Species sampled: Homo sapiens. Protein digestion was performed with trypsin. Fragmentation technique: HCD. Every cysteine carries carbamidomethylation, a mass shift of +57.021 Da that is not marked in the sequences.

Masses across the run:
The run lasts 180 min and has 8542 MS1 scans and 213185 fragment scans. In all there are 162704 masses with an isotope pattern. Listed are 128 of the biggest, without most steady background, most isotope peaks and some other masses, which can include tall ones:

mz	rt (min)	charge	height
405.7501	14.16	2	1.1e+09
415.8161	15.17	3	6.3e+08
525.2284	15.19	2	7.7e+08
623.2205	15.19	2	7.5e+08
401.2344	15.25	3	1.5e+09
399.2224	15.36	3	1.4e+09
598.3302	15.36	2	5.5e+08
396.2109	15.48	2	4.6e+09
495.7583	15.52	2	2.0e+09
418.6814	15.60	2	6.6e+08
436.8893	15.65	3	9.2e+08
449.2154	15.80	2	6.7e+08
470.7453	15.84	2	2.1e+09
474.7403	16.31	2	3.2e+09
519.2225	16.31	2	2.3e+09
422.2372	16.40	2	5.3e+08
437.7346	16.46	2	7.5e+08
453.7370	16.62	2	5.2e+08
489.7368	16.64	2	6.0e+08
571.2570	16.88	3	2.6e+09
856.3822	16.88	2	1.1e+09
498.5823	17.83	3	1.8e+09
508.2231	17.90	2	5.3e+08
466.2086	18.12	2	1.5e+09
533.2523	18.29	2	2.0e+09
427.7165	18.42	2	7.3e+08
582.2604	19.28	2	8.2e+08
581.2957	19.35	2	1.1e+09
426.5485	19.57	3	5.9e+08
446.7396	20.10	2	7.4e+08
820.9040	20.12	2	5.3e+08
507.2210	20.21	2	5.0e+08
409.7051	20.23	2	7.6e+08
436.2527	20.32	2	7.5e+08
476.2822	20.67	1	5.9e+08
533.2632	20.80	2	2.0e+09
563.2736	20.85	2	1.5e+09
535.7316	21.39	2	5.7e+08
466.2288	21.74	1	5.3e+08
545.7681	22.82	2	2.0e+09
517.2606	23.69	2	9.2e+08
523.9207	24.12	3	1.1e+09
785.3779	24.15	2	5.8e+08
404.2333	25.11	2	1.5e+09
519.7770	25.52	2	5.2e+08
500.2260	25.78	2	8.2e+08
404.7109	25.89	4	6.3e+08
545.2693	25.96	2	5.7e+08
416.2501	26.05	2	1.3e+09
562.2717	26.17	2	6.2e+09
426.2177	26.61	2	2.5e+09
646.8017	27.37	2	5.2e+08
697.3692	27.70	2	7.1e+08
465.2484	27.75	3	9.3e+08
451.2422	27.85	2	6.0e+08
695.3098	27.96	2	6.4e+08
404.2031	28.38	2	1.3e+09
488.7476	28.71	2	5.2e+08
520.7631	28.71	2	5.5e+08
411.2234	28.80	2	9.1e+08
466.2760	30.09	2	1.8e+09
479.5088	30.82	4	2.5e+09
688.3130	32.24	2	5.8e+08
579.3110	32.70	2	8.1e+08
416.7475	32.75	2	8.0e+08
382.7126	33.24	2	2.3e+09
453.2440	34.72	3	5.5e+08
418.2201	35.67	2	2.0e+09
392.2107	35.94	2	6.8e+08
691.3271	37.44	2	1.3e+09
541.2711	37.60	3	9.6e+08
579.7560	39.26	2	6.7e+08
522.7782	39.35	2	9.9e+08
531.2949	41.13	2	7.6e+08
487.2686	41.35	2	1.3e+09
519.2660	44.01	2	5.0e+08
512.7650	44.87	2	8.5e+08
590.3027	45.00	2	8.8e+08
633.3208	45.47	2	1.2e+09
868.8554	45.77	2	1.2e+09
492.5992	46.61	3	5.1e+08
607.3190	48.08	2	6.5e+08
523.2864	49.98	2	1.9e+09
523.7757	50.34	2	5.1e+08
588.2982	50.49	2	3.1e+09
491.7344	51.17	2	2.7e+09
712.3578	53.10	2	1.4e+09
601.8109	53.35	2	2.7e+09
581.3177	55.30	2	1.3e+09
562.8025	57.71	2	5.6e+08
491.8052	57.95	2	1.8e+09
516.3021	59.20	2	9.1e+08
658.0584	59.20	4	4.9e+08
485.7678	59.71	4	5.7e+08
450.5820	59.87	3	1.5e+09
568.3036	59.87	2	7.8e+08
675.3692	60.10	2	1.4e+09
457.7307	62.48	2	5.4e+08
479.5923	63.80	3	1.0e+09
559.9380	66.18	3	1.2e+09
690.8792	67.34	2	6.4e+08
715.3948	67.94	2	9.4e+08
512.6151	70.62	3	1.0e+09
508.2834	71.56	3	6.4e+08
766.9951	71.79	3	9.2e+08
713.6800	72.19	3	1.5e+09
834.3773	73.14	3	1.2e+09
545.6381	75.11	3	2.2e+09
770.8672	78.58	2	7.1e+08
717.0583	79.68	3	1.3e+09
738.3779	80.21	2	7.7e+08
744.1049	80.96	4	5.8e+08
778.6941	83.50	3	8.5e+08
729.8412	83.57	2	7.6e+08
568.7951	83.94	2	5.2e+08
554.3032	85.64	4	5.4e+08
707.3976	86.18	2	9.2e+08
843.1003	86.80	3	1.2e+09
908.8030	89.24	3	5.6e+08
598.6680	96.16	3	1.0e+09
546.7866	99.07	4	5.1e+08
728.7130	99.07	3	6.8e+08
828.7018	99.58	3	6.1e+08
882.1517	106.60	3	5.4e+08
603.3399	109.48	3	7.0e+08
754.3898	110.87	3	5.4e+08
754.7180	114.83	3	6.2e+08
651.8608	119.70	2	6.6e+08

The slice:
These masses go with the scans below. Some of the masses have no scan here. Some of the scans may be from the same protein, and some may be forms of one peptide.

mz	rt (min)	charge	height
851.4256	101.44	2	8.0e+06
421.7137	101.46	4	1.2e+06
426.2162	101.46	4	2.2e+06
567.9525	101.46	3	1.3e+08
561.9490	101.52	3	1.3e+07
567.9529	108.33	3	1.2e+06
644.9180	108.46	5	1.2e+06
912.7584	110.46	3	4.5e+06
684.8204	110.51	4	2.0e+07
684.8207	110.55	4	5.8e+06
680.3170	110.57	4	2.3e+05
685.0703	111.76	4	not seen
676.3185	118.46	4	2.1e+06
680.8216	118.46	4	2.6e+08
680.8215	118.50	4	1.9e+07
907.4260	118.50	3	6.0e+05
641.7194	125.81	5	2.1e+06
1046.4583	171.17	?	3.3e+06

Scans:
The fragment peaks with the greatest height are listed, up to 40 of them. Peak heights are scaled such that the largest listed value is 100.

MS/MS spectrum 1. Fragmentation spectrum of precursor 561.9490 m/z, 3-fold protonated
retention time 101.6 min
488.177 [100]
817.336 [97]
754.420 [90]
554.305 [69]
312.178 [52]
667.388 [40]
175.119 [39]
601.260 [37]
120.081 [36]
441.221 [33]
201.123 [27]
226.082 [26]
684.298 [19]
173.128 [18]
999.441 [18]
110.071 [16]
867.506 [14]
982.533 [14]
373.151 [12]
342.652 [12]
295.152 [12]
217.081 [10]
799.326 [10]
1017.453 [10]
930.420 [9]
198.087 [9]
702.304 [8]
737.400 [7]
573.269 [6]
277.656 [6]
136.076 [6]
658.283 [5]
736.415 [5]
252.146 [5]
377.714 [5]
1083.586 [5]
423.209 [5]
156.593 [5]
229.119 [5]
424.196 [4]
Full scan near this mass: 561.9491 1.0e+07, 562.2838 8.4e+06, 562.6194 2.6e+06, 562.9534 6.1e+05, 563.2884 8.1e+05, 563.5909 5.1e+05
Ranking:
1. [Gln->pyro-Glu]-QDFNITDISLLEHR (firm)
Source protein: Uromodulin (UMOD, P07911)
Peaks accounted for: 175.12 (y1), 312.18 (y2), 156.59 (y2++), 441.22 (y3), 554.31 (y4), 277.66 (y4++), 667.39 (y5), 754.42 (y6), 377.71 (y6++), 867.51 (y7), 982.53 (y8), 1083.59 (y9), 488.18 (b4), 601.26 (b5), 702.30 (b6), 817.34 (b7), 930.42 (b8), 1017.45 (b9), 295.15 (y2-NH3), 423.21 (y3-H2O), 424.20 (y3-NH3), 736.42 (y6-H2O), 737.40 (y6-NH3), 684.30 (b6-H2O), 799.33 (b7-H2O), 999.44 (b9-H2O), 573.27 (a5), 173.13 (int(IS-CO)), 201.12 (int(IS)), 217.08 (int(TD)), 229.12 (int(DI)), 110.07 (Imm-H), 120.08 (Imm-F)

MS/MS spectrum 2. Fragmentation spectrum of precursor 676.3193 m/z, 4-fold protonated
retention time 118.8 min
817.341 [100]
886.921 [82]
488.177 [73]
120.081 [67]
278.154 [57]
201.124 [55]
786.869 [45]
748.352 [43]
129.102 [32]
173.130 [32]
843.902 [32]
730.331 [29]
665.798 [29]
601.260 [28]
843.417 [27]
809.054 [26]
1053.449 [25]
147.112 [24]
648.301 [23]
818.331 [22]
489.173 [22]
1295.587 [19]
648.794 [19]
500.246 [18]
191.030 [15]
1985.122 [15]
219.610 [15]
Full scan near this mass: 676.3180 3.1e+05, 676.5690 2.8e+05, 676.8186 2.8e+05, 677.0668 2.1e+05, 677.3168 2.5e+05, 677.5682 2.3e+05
Relative to scan 1, this peptide measures about 1018.42 Da heavier. Shared peaks include that scan's b4, b5 and b7. Moved by the same mass, divided by the ion's charge: that scan's y2++ to 665.80 (y11++ here), y4++ to 786.87 (y13++ here), y6++ to 886.92 (y15++ here).
Ranking:
1. [Gln->pyro-Glu]-QDFNITDISLLEHRLECGANDMK (good)
Source protein: Uromodulin (UMOD, P07911)
Peaks accounted for: 147.11 (y1), 278.15 (y2), 665.80 (y11++), 730.33 (y12++), 786.87 (y13++), 843.42 (y14++), 886.92 (y15++), 488.18 (b4), 601.26 (b5), 817.34 (b7), 809.05 (b21+++), 129.10 (y1-H2O), 173.13 (int(IS-CO)), 201.12 (int(IS)), 120.08 (Imm-F)

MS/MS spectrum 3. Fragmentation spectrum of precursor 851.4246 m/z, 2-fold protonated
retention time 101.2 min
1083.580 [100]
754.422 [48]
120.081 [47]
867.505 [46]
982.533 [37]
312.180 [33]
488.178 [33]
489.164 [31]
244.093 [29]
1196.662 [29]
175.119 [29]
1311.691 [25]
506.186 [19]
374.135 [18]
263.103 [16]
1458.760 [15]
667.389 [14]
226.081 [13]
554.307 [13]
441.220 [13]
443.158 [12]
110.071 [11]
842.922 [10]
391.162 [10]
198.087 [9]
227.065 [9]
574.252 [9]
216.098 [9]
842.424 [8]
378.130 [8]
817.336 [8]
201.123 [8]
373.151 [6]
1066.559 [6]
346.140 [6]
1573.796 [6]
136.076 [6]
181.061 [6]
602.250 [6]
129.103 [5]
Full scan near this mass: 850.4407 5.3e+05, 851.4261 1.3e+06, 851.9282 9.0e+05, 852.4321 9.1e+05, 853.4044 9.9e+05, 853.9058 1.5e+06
Relative to scan 1, the neutral mass is about 18.01 Da heavier. Shared peaks include scan 1's y2, y3, y4, y5, y6, y7, y8 and y9. Shifted by that mass: scan 1's b4 to 506.19.
Ranking:
1. QDFN[Deamidated]ITDISLLEHR (firm)
Source protein: Uromodulin (UMOD, P07911)
Peaks accounted for: 175.12 (y1), 312.18 (y2), 441.22 (y3), 554.31 (y4), 667.39 (y5), 754.42 (y6), 867.51 (y7), 982.53 (y8), 1083.58 (y9), 1196.66 (y10), 1311.69 (y11), 1458.76 (y12), 1573.80 (y13), 244.09 (b2), 391.16 (b3), 506.19 (b4), 1066.56 (y9-NH3), 226.08 (b2-H2O), 227.07 (b2-NH3), 373.15 (b3-H2O), 374.14 (b3-NH3), 488.18 (b4-H2O), 489.16 (b4-NH3), 602.25 (b5-NH3), 817.34 (b7-H2O), 216.10 (a2), 842.42 (parent-H2O++), 201.12 (int(IS)), 263.10 (int(DF)), 378.13 (int(DFN[Deamidated])), 110.07 (Imm-H), 120.08 (Imm-F), 842.92 (parent-H2O++ iso1)

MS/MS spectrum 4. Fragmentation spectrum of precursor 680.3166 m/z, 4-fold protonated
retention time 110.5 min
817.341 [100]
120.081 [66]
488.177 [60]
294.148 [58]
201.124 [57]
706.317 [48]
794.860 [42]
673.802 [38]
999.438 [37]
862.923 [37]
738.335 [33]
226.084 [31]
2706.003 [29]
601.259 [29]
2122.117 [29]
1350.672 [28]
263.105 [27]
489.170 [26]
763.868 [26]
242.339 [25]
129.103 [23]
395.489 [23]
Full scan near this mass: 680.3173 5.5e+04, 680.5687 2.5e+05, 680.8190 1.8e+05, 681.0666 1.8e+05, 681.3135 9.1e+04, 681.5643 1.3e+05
Compared with scan 2, this peptide measures about 15.99 Da heavier. Recurring here: scan 2's b4, b5 and b7. Shifted by that mass, divided by the ion's charge: scan 2's y2 to 294.15, y11++ to 673.80, y12++ to 738.34, y13++ to 794.86.
Ranking:
1. [Gln->pyro-Glu]-QDFNITDISLLEHRLECGANDM[Oxidation]K (good)
Source protein: Uromodulin (UMOD, P07911)
Peaks accounted for: 294.15 (y2), 673.80 (y11++), 738.34 (y12++), 794.86 (y13++), 488.18 (b4), 601.26 (b5), 817.34 (b7), 129.10 (y1-H2O), 999.44 (b9-H2O), 201.12 (int(IS)), 263.11 (int(DF)), 120.08 (Imm-F)

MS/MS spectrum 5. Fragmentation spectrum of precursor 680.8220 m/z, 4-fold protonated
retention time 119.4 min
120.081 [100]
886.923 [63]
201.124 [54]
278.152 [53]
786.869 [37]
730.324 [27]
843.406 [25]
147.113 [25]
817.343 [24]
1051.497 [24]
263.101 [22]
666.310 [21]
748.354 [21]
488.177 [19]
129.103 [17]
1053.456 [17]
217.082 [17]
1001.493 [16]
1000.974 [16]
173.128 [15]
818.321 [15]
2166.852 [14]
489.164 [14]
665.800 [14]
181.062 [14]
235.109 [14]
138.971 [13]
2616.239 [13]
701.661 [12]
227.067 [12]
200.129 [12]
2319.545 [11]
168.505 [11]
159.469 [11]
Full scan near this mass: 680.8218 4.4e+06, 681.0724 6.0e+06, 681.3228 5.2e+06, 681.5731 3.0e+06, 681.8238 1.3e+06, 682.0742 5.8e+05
Against scan 2, the neutral mass is about 18.01 Da heavier. Recurring here: that scan's y1, y2, y11++, y12++, y13++, y14++ and y15++.
Ranking:
1. QDFN[Deamidated]ITDISLLEHRLECGANDMK (good)
Source protein: Uromodulin (UMOD, P07911)
Peaks accounted for: 147.11 (y1), 278.15 (y2), 665.80 (y11++), 730.32 (y12++), 786.87 (y13++), 843.41 (y14++), 886.92 (y15++), 1000.97 (y17++), 1051.50 (y18++), 129.10 (y1-H2O), 227.07 (b2-NH3), 488.18 (b4-H2O), 489.16 (b4-NH3), 817.34 (b7-H2O), 818.32 (b7-NH3), 173.13 (int(IS-CO)), 201.12 (int(IS)), 217.08 (int(TD)), 235.11 (int(DF-CO)), 263.10 (int(DF)), 120.08 (Imm-F)

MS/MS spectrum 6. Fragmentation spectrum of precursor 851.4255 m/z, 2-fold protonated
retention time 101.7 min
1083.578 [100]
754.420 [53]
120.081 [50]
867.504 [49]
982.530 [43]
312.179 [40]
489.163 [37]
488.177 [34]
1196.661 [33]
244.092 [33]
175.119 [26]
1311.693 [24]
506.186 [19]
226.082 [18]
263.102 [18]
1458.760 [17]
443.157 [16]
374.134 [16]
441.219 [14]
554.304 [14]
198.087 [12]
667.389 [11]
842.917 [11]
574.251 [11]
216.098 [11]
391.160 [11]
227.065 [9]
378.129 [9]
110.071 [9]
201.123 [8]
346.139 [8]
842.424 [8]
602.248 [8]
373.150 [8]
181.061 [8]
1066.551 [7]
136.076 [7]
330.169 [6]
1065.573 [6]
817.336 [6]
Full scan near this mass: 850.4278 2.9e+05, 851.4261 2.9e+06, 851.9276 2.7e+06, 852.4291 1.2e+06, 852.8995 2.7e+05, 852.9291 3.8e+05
The same precursor as scan 3. Recurring here: that scan's y5, y6, y7, y8, y9, y10, y11 and y12.
Ranking:
1. QDFN[Deamidated]ITDISLLEHR (firm)
Source protein: Uromodulin (UMOD, P07911)
Peaks accounted for: 175.12 (y1), 312.18 (y2), 441.22 (y3), 554.30 (y4), 667.39 (y5), 754.42 (y6), 867.50 (y7), 982.53 (y8), 1083.58 (y9), 1196.66 (y10), 1311.69 (y11), 1458.76 (y12), 244.09 (b2), 391.16 (b3), 506.19 (b4), 1065.57 (y9-H2O), 1066.55 (y9-NH3), 226.08 (b2-H2O), 227.07 (b2-NH3), 373.15 (b3-H2O), 374.13 (b3-NH3), 488.18 (b4-H2O), 489.16 (b4-NH3), 602.25 (b5-NH3), 817.34 (b7-H2O), 216.10 (a2), 842.42 (parent-H2O++), 842.92 (parent-NH3++), 201.12 (int(IS)), 263.10 (int(DF)), 378.13 (int(DFN[Deamidated])), 110.07 (Imm-H), 120.08 (Imm-F)

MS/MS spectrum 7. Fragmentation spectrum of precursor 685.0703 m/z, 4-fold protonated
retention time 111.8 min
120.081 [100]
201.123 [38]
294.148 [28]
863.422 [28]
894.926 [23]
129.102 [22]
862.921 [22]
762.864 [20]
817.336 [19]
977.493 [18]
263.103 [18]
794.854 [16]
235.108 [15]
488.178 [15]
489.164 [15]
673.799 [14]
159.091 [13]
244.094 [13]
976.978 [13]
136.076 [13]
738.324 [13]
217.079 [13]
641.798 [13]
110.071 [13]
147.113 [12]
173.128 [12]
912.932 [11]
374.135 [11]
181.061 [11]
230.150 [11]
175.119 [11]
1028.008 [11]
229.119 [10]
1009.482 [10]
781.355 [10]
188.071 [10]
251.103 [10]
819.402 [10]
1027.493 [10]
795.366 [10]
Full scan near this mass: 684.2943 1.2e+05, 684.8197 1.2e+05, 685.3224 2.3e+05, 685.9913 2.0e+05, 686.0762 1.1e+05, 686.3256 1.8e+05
Ranking:
1. QDFN[Deamidated]ITDISLLEHRLECGANDM[Oxidation]K selected as M+1 (good)
Source protein: Uromodulin (UMOD, P07911)
Peaks accounted for: 147.11 (y1), 294.15 (y2), 673.80 (y11++), 738.32 (y12++), 794.85 (y13++), 894.93 (y15++), 244.09 (b2), 129.10 (y1-H2O), 230.15 (y2-CH4SO), 641.80 (y11-CH4SO++), 762.86 (y13-CH4SO++), 862.92 (y15-CH4SO++), 374.14 (b3-NH3), 488.18 (b4-H2O), 489.16 (b4-NH3), 817.34 (b7-H2O), 173.13 (int(IS-CO)), 201.12 (int(IS)), 229.12 (int(N[Deamidated]I)), 235.11 (int(DF-CO)), 263.10 (int(DF)), 110.07 (Imm-H), 120.08 (Imm-F), 863.42 (y15-CH4SO++ iso1)

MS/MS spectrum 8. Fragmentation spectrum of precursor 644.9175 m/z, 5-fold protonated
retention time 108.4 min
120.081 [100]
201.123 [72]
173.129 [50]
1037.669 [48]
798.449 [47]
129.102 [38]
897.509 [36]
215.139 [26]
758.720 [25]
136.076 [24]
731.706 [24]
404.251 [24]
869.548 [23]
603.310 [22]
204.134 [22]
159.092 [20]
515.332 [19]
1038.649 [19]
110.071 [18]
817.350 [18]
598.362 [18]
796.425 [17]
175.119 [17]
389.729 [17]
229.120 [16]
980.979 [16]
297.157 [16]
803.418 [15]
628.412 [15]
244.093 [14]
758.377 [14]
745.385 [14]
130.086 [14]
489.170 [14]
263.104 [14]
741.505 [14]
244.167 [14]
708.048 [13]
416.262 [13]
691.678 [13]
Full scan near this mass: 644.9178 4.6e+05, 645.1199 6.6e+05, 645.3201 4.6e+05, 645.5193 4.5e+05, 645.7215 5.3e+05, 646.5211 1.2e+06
Ranking:
1. QDFNITDISLLEHRLECGAN[Deamidated]DM[Oxidation]KVSLGK (speculative)
2. QDFN[Deamidated]ITDISLLEHRLECGANDM[Oxidation]KVSLGK (speculative)
Positional isomers that this scan does not fully resolve.
Source protein: Uromodulin (UMOD, P07911), if the peptide is right
Peaks accounted for, assuming the first: 204.13 (y2), 404.25 (y4), 389.73 (y7++), 980.98 (y17++), 758.72 (y20+++), 244.09 (b2), 129.10 (y1-H2O), 130.09 (y1-NH3), 817.35 (b7-NH3), 110.07 (Imm-H), 120.08 (Imm-F)

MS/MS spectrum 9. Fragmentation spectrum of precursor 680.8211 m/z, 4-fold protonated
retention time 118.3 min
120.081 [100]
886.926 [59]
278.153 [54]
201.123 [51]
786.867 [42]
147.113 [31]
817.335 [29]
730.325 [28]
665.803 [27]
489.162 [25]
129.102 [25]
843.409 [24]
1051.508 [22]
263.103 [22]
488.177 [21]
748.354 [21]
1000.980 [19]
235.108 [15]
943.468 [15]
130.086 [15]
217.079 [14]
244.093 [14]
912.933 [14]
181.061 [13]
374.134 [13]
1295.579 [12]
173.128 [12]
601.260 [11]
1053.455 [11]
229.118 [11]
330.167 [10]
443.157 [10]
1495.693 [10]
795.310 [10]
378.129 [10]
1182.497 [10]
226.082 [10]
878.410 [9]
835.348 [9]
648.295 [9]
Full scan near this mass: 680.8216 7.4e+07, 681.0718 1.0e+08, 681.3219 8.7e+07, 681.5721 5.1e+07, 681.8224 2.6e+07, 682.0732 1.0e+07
The same precursor as scan 5. The peaks in common include scan 5's y2, y11++, y12++, y13++, y14++, y15++, y17++ and y18++.
Ranking:
1. QDFN[Deamidated]ITDISLLEHRLECGANDMK (good)
Source protein: Uromodulin (UMOD, P07911)
Peaks accounted for: 147.11 (y1), 278.15 (y2), 795.31 (y7), 665.80 (y11++), 730.33 (y12++), 786.87 (y13++), 843.41 (y14++), 886.93 (y15++), 943.47 (y16++), 1000.98 (y17++), 1051.51 (y18++), 244.09 (b2), 835.35 (b7), 129.10 (y1-H2O), 130.09 (y1-NH3), 878.41 (y15-NH3++), 226.08 (b2-H2O), 374.13 (b3-NH3), 488.18 (b4-H2O), 489.16 (b4-NH3), 601.26 (b5-H2O), 817.34 (b7-H2O), 173.13 (int(IS-CO)), 201.12 (int(IS)), 229.12 (int(N[Deamidated]I)), 235.11 (int(DF-CO)), 263.10 (int(DF)), 330.17 (int(N[Deamidated]IT)), 378.13 (int(DFN[Deamidated])), 120.08 (Imm-F)

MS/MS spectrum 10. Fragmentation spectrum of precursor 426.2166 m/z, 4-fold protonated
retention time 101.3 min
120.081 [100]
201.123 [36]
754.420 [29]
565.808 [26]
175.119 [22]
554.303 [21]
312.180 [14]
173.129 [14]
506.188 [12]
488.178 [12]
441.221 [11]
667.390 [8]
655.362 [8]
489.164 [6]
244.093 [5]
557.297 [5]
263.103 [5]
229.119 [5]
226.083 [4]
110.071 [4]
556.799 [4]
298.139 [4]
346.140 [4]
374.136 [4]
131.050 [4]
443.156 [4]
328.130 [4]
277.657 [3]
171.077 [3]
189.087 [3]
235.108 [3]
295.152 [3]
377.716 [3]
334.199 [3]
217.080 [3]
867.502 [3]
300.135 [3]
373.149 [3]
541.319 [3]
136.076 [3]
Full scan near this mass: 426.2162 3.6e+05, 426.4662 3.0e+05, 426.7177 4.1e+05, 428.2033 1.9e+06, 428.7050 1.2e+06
The same neutral mass as scan 6, in a different charge state and at about the same time. The peaks in common include that scan's b4, y1, y2, y3, y4, y5, y6 and y7.
Ranking:
1. QDFN[Deamidated]ITDISLLEHR (good)
Source protein: Uromodulin (UMOD, P07911)
Peaks accounted for: 175.12 (y1), 312.18 (y2), 441.22 (y3), 554.30 (y4), 277.66 (y4++), 667.39 (y5), 334.20 (y5++), 754.42 (y6), 377.72 (y6++), 867.50 (y7), 244.09 (b2), 506.19 (b4), 295.15 (y2-NH3), 226.08 (b2-H2O), 373.15 (b3-H2O), 374.14 (b3-NH3), 488.18 (b4-H2O), 489.16 (b4-NH3), 173.13 (int(IS-CO)), 189.09 (int(TD-CO)), 201.12 (int(IS)), 217.08 (int(TD)), 229.12 (int(N[Deamidated]I)), 235.11 (int(DF-CO)), 263.10 (int(DF)), 110.07 (Imm-H), 120.08 (Imm-F)

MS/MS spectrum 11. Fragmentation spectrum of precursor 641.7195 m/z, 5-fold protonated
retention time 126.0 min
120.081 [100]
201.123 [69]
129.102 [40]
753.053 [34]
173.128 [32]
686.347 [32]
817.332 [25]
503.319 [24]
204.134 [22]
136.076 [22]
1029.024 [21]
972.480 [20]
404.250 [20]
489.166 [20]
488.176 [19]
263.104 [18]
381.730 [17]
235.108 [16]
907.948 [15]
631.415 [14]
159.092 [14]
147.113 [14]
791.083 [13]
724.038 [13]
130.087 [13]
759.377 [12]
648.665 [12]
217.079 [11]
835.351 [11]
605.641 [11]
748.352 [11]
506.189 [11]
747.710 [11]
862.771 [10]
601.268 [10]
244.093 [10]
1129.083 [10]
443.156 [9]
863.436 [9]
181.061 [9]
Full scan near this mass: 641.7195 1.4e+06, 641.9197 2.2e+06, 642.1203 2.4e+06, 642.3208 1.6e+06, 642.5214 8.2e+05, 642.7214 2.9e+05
Against scan 5, this peptide measures about 484.30 Da heavier. Shared peaks include scan 5's y1. Moved by the same mass, divided by the ion's charge: that scan's y11++ to 907.95 (y16++ here), y12++ to 972.48 (y17++ here), y13++ to 1029.02 (y18++ here), y15++ to 1129.08 (y20++ here).
Ranking:
1. QDFN[Deamidated]ITDISLLEHRLECGANDMKVSLGK (good)
Source protein: Uromodulin (UMOD, P07911)
Peaks accounted for: 147.11 (y1), 204.13 (y2), 404.25 (y4), 503.32 (y5), 631.42 (y6), 381.73 (y7++), 907.95 (y16++), 605.64 (y16+++), 972.48 (y17++), 1029.02 (y18++), 686.35 (y18+++), 724.04 (y19+++), 1129.08 (y20++), 753.05 (y20+++), 862.77 (y23+++), 244.09 (b2), 506.19 (b4), 835.35 (b7), 129.10 (y1-H2O), 130.09 (y1-NH3), 488.18 (b4-H2O), 489.17 (b4-NH3), 601.27 (b5-H2O), 817.33 (b7-H2O), 173.13 (int(IS-CO)), 201.12 (int(IS)), 235.11 (int(DF-CO)), 263.10 (int(DF)), 120.08 (Imm-F)

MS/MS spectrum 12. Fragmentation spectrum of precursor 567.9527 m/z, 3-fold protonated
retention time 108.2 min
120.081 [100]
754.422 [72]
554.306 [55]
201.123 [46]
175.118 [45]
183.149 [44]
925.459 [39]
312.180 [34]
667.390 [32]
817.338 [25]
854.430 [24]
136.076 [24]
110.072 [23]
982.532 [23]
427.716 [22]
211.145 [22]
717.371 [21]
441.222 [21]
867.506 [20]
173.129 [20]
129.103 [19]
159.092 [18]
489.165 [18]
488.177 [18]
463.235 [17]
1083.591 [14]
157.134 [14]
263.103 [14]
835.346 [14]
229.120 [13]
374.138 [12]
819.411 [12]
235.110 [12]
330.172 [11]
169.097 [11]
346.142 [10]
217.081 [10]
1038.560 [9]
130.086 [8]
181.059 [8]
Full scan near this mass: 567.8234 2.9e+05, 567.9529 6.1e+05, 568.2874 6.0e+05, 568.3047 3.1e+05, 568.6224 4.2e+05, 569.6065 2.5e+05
The same neutral mass as scan 6, in a different charge state, but 6 min later. The peaks in common include scan 6's y2, y3, y4, y5, y6, y7, y8 and y9.
Ranking:
1. QDFN[Deamidated]ITDISLLEHR (fair)
2. Q[Deamidated]DFNITDISLLEHR (speculative)
Positional isomers that this scan does not fully resolve.
Source protein: Uromodulin (UMOD, P07911)
Peaks accounted for, assuming the first: 175.12 (y1), 312.18 (y2), 441.22 (y3), 554.31 (y4), 667.39 (y5), 754.42 (y6), 867.51 (y7), 982.53 (y8), 1083.59 (y9), 835.35 (b7), 374.14 (b3-NH3), 488.18 (b4-H2O), 489.17 (b4-NH3), 817.34 (b7-H2O), 173.13 (int(IS-CO)), 201.12 (int(IS)), 217.08 (int(TD)), 229.12 (int(N[Deamidated]I)), 235.11 (int(DF-CO)), 263.10 (int(DF)), 110.07 (Imm-H), 120.08 (Imm-F)

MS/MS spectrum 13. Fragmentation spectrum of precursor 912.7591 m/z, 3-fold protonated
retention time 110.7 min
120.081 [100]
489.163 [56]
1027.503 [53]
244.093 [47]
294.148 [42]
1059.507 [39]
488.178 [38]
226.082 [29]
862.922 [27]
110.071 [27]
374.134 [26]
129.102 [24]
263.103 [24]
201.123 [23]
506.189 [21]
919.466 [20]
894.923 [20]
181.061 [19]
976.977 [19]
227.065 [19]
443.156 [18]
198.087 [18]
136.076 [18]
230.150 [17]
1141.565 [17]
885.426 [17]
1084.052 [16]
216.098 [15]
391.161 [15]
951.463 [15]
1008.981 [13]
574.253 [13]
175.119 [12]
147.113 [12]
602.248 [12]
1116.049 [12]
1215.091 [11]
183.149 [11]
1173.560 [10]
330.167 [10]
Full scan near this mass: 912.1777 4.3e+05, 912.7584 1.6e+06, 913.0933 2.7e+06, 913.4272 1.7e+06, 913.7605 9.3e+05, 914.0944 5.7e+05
Compared with scan 5, this peptide measures about 16.00 Da heavier. Recurring here: scan 5's y1. Moved by the same mass, divided by the ion's charge: scan 5's y2 to 294.15, y15++ to 894.92, y17++ to 1008.98, y18++ to 1059.51.
Ranking:
1. QDFN[Deamidated]ITDISLLEHRLECGANDM[Oxidation]K (good)
Source protein: Uromodulin (UMOD, P07911)
Peaks accounted for: 147.11 (y1), 294.15 (y2), 894.92 (y15++), 951.46 (y16++), 1008.98 (y17++), 1059.51 (y18++), 1116.05 (y19++), 1173.56 (y20++), 244.09 (b2), 391.16 (b3), 506.19 (b4), 129.10 (y1-H2O), 230.15 (y2-CH4SO), 862.92 (y15-CH4SO++), 919.47 (y16-CH4SO++), 976.98 (y17-CH4SO++), 1027.50 (y18-CH4SO++), 1084.05 (y19-CH4SO++), 1141.57 (y20-CH4SO++), 226.08 (b2-H2O), 227.07 (b2-NH3), 374.13 (b3-NH3), 488.18 (b4-H2O), 489.16 (b4-NH3), 602.25 (b5-NH3), 216.10 (a2), 201.12 (int(IS)), 263.10 (int(DF)), 330.17 (int(N[Deamidated]IT)), 110.07 (Imm-H), 120.08 (Imm-F)

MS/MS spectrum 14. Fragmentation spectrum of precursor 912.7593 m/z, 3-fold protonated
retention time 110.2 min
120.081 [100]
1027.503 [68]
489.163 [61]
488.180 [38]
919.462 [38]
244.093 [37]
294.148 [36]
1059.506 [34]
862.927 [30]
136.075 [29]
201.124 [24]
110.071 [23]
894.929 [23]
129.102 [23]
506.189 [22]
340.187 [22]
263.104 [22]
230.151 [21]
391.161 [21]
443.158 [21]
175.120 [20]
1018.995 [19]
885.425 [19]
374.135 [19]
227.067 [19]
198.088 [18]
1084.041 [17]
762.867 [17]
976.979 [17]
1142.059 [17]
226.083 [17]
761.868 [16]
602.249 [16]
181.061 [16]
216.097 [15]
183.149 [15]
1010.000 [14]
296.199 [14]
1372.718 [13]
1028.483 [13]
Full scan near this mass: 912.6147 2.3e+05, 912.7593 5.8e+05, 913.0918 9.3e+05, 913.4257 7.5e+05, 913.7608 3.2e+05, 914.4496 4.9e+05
The same precursor as scan 13. Recurring here: scan 13's b2, b3, b4, y2, y15++ and y18++.
Ranking:
1. QDFN[Deamidated]ITDISLLEHRLECGANDM[Oxidation]K (fair)
Source protein: Uromodulin (UMOD, P07911), if the peptide is right
Peaks accounted for: 294.15 (y2), 894.93 (y15++), 1059.51 (y18++), 244.09 (b2), 391.16 (b3), 506.19 (b4), 129.10 (y1-H2O), 230.15 (y2-CH4SO), 862.93 (y15-CH4SO++), 1027.50 (y18-CH4SO++), 226.08 (b2-H2O), 227.07 (b2-NH3), 374.14 (b3-NH3), 488.18 (b4-H2O), 489.16 (b4-NH3), 602.25 (b5-NH3), 216.10 (a2), 201.12 (int(IS)), 263.10 (int(DF)), 110.07 (Imm-H), 120.08 (Imm-F)

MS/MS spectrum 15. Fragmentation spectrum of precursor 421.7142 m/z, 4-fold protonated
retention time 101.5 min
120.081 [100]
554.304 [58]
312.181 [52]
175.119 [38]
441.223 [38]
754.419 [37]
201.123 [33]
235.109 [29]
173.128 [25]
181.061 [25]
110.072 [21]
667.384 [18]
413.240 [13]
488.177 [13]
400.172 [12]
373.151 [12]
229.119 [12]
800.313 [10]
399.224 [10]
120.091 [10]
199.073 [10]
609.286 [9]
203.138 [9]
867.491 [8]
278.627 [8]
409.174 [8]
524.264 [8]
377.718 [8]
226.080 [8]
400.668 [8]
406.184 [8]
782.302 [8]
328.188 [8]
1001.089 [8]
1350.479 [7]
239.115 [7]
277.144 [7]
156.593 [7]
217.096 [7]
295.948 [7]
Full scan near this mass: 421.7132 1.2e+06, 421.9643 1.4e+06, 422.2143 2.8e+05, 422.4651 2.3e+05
Same neutral mass as scan 1, in a different charge state and at about the same time. Shared peaks include that scan's y2, y2++, y3, y4, y5, y6, y6++ and y7.
Ranking:
1. [Gln->pyro-Glu]-QDFNITDISLLEHR (firm)
Source protein: Uromodulin (UMOD, P07911)
Peaks accounted for: 175.12 (y1), 312.18 (y2), 156.59 (y2++), 441.22 (y3), 554.30 (y4), 667.38 (y5), 754.42 (y6), 377.72 (y6++), 867.49 (y7), 328.19 (y8+++), 488.18 (b4), 800.31 (b7-NH3), 199.07 (a2), 173.13 (int(IS-CO)), 201.12 (int(IS)), 229.12 (int(DI)), 110.07 (Imm-H), 120.08 (Imm-F)

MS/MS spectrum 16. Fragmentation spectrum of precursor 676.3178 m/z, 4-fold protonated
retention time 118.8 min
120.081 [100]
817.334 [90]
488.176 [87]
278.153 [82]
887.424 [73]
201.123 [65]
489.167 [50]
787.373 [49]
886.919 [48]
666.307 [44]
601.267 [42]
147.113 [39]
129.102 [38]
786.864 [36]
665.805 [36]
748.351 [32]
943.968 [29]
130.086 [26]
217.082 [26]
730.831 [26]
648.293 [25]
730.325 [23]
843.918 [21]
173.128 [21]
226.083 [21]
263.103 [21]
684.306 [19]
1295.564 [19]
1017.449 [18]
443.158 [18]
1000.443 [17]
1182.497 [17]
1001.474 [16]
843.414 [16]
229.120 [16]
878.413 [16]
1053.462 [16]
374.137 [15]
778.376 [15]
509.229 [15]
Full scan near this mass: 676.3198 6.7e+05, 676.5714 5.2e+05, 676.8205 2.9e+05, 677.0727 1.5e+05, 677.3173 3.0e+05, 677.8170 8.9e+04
The same precursor as scan 2 and at about the same time. Shared peaks include scan 2's b7, y1, y2, y11++, y12++, y13++, y14++ and y15++.
Ranking:
1. [Gln->pyro-Glu]-QDFNITDISLLEHRLECGANDMK (firm)
Source protein: Uromodulin (UMOD, P07911)
Peaks accounted for: 147.11 (y1), 278.15 (y2), 665.81 (y11++), 730.33 (y12++), 786.86 (y13++), 843.41 (y14++), 886.92 (y15++), 374.14 (b3), 488.18 (b4), 601.27 (b5), 817.33 (b7), 1017.45 (b9), 129.10 (y1-H2O), 130.09 (y1-NH3), 878.41 (y15-NH3++), 684.31 (b6-H2O), 173.13 (int(IS-CO)), 201.12 (int(IS)), 217.08 (int(TD)), 229.12 (int(DI)), 263.10 (int(DF)), 120.08 (Imm-F), 666.31 (y11++ iso1), 730.83 (y12++ iso1), 843.92 (y14++ iso1), 887.42 (y15++ iso1)

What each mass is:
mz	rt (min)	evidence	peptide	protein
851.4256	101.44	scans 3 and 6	QDFN[Deamidated]ITDISLLEHR	UMOD
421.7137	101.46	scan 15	[Gln->pyro-Glu]-QDFNITDISLLEHR	UMOD
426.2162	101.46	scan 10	QDFN[Deamidated]ITDISLLEHR	UMOD
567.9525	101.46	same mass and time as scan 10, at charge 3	QDFN[Deamidated]ITDISLLEHR	UMOD
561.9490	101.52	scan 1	[Gln->pyro-Glu]-QDFNITDISLLEHR	UMOD
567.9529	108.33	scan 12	QDFN[Deamidated]ITDISLLEHR (site uncertain)	UMOD
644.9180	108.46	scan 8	QDFNITDISLLEHRLECGAN[Deamidated]DM[Oxidation]KVSLGK (only a guess)	UMOD, if the peptide is right
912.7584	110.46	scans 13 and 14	QDFN[Deamidated]ITDISLLEHRLECGANDM[Oxidation]K	UMOD
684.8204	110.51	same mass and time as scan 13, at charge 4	QDFN[Deamidated]ITDISLLEHRLECGANDM[Oxidation]K	UMOD
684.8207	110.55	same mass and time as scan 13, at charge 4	QDFN[Deamidated]ITDISLLEHRLECGANDM[Oxidation]K	UMOD
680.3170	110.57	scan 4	[Gln->pyro-Glu]-QDFNITDISLLEHRLECGANDM[Oxidation]K	UMOD
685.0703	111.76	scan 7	QDFN[Deamidated]ITDISLLEHRLECGANDM[Oxidation]K selected as M+1	UMOD
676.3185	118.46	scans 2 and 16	[Gln->pyro-Glu]-QDFNITDISLLEHRLECGANDMK	UMOD
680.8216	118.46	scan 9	QDFN[Deamidated]ITDISLLEHRLECGANDMK	UMOD
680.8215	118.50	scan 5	QDFN[Deamidated]ITDISLLEHRLECGANDMK	UMOD
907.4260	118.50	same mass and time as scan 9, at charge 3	QDFN[Deamidated]ITDISLLEHRLECGANDMK	UMOD
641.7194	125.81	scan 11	QDFN[Deamidated]ITDISLLEHRLECGANDMKVSLGK	UMOD
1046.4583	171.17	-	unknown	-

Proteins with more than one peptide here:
- Scans 1, 2, 3, 4, 5, 6, 7, 9, 10, 11, 12, 13, 15 and 16: 3 peptides of Uromodulin (UMOD, P07911). These scans cover residues 319-346 of its 640 residues. Scans 8 and 14 may belong here too.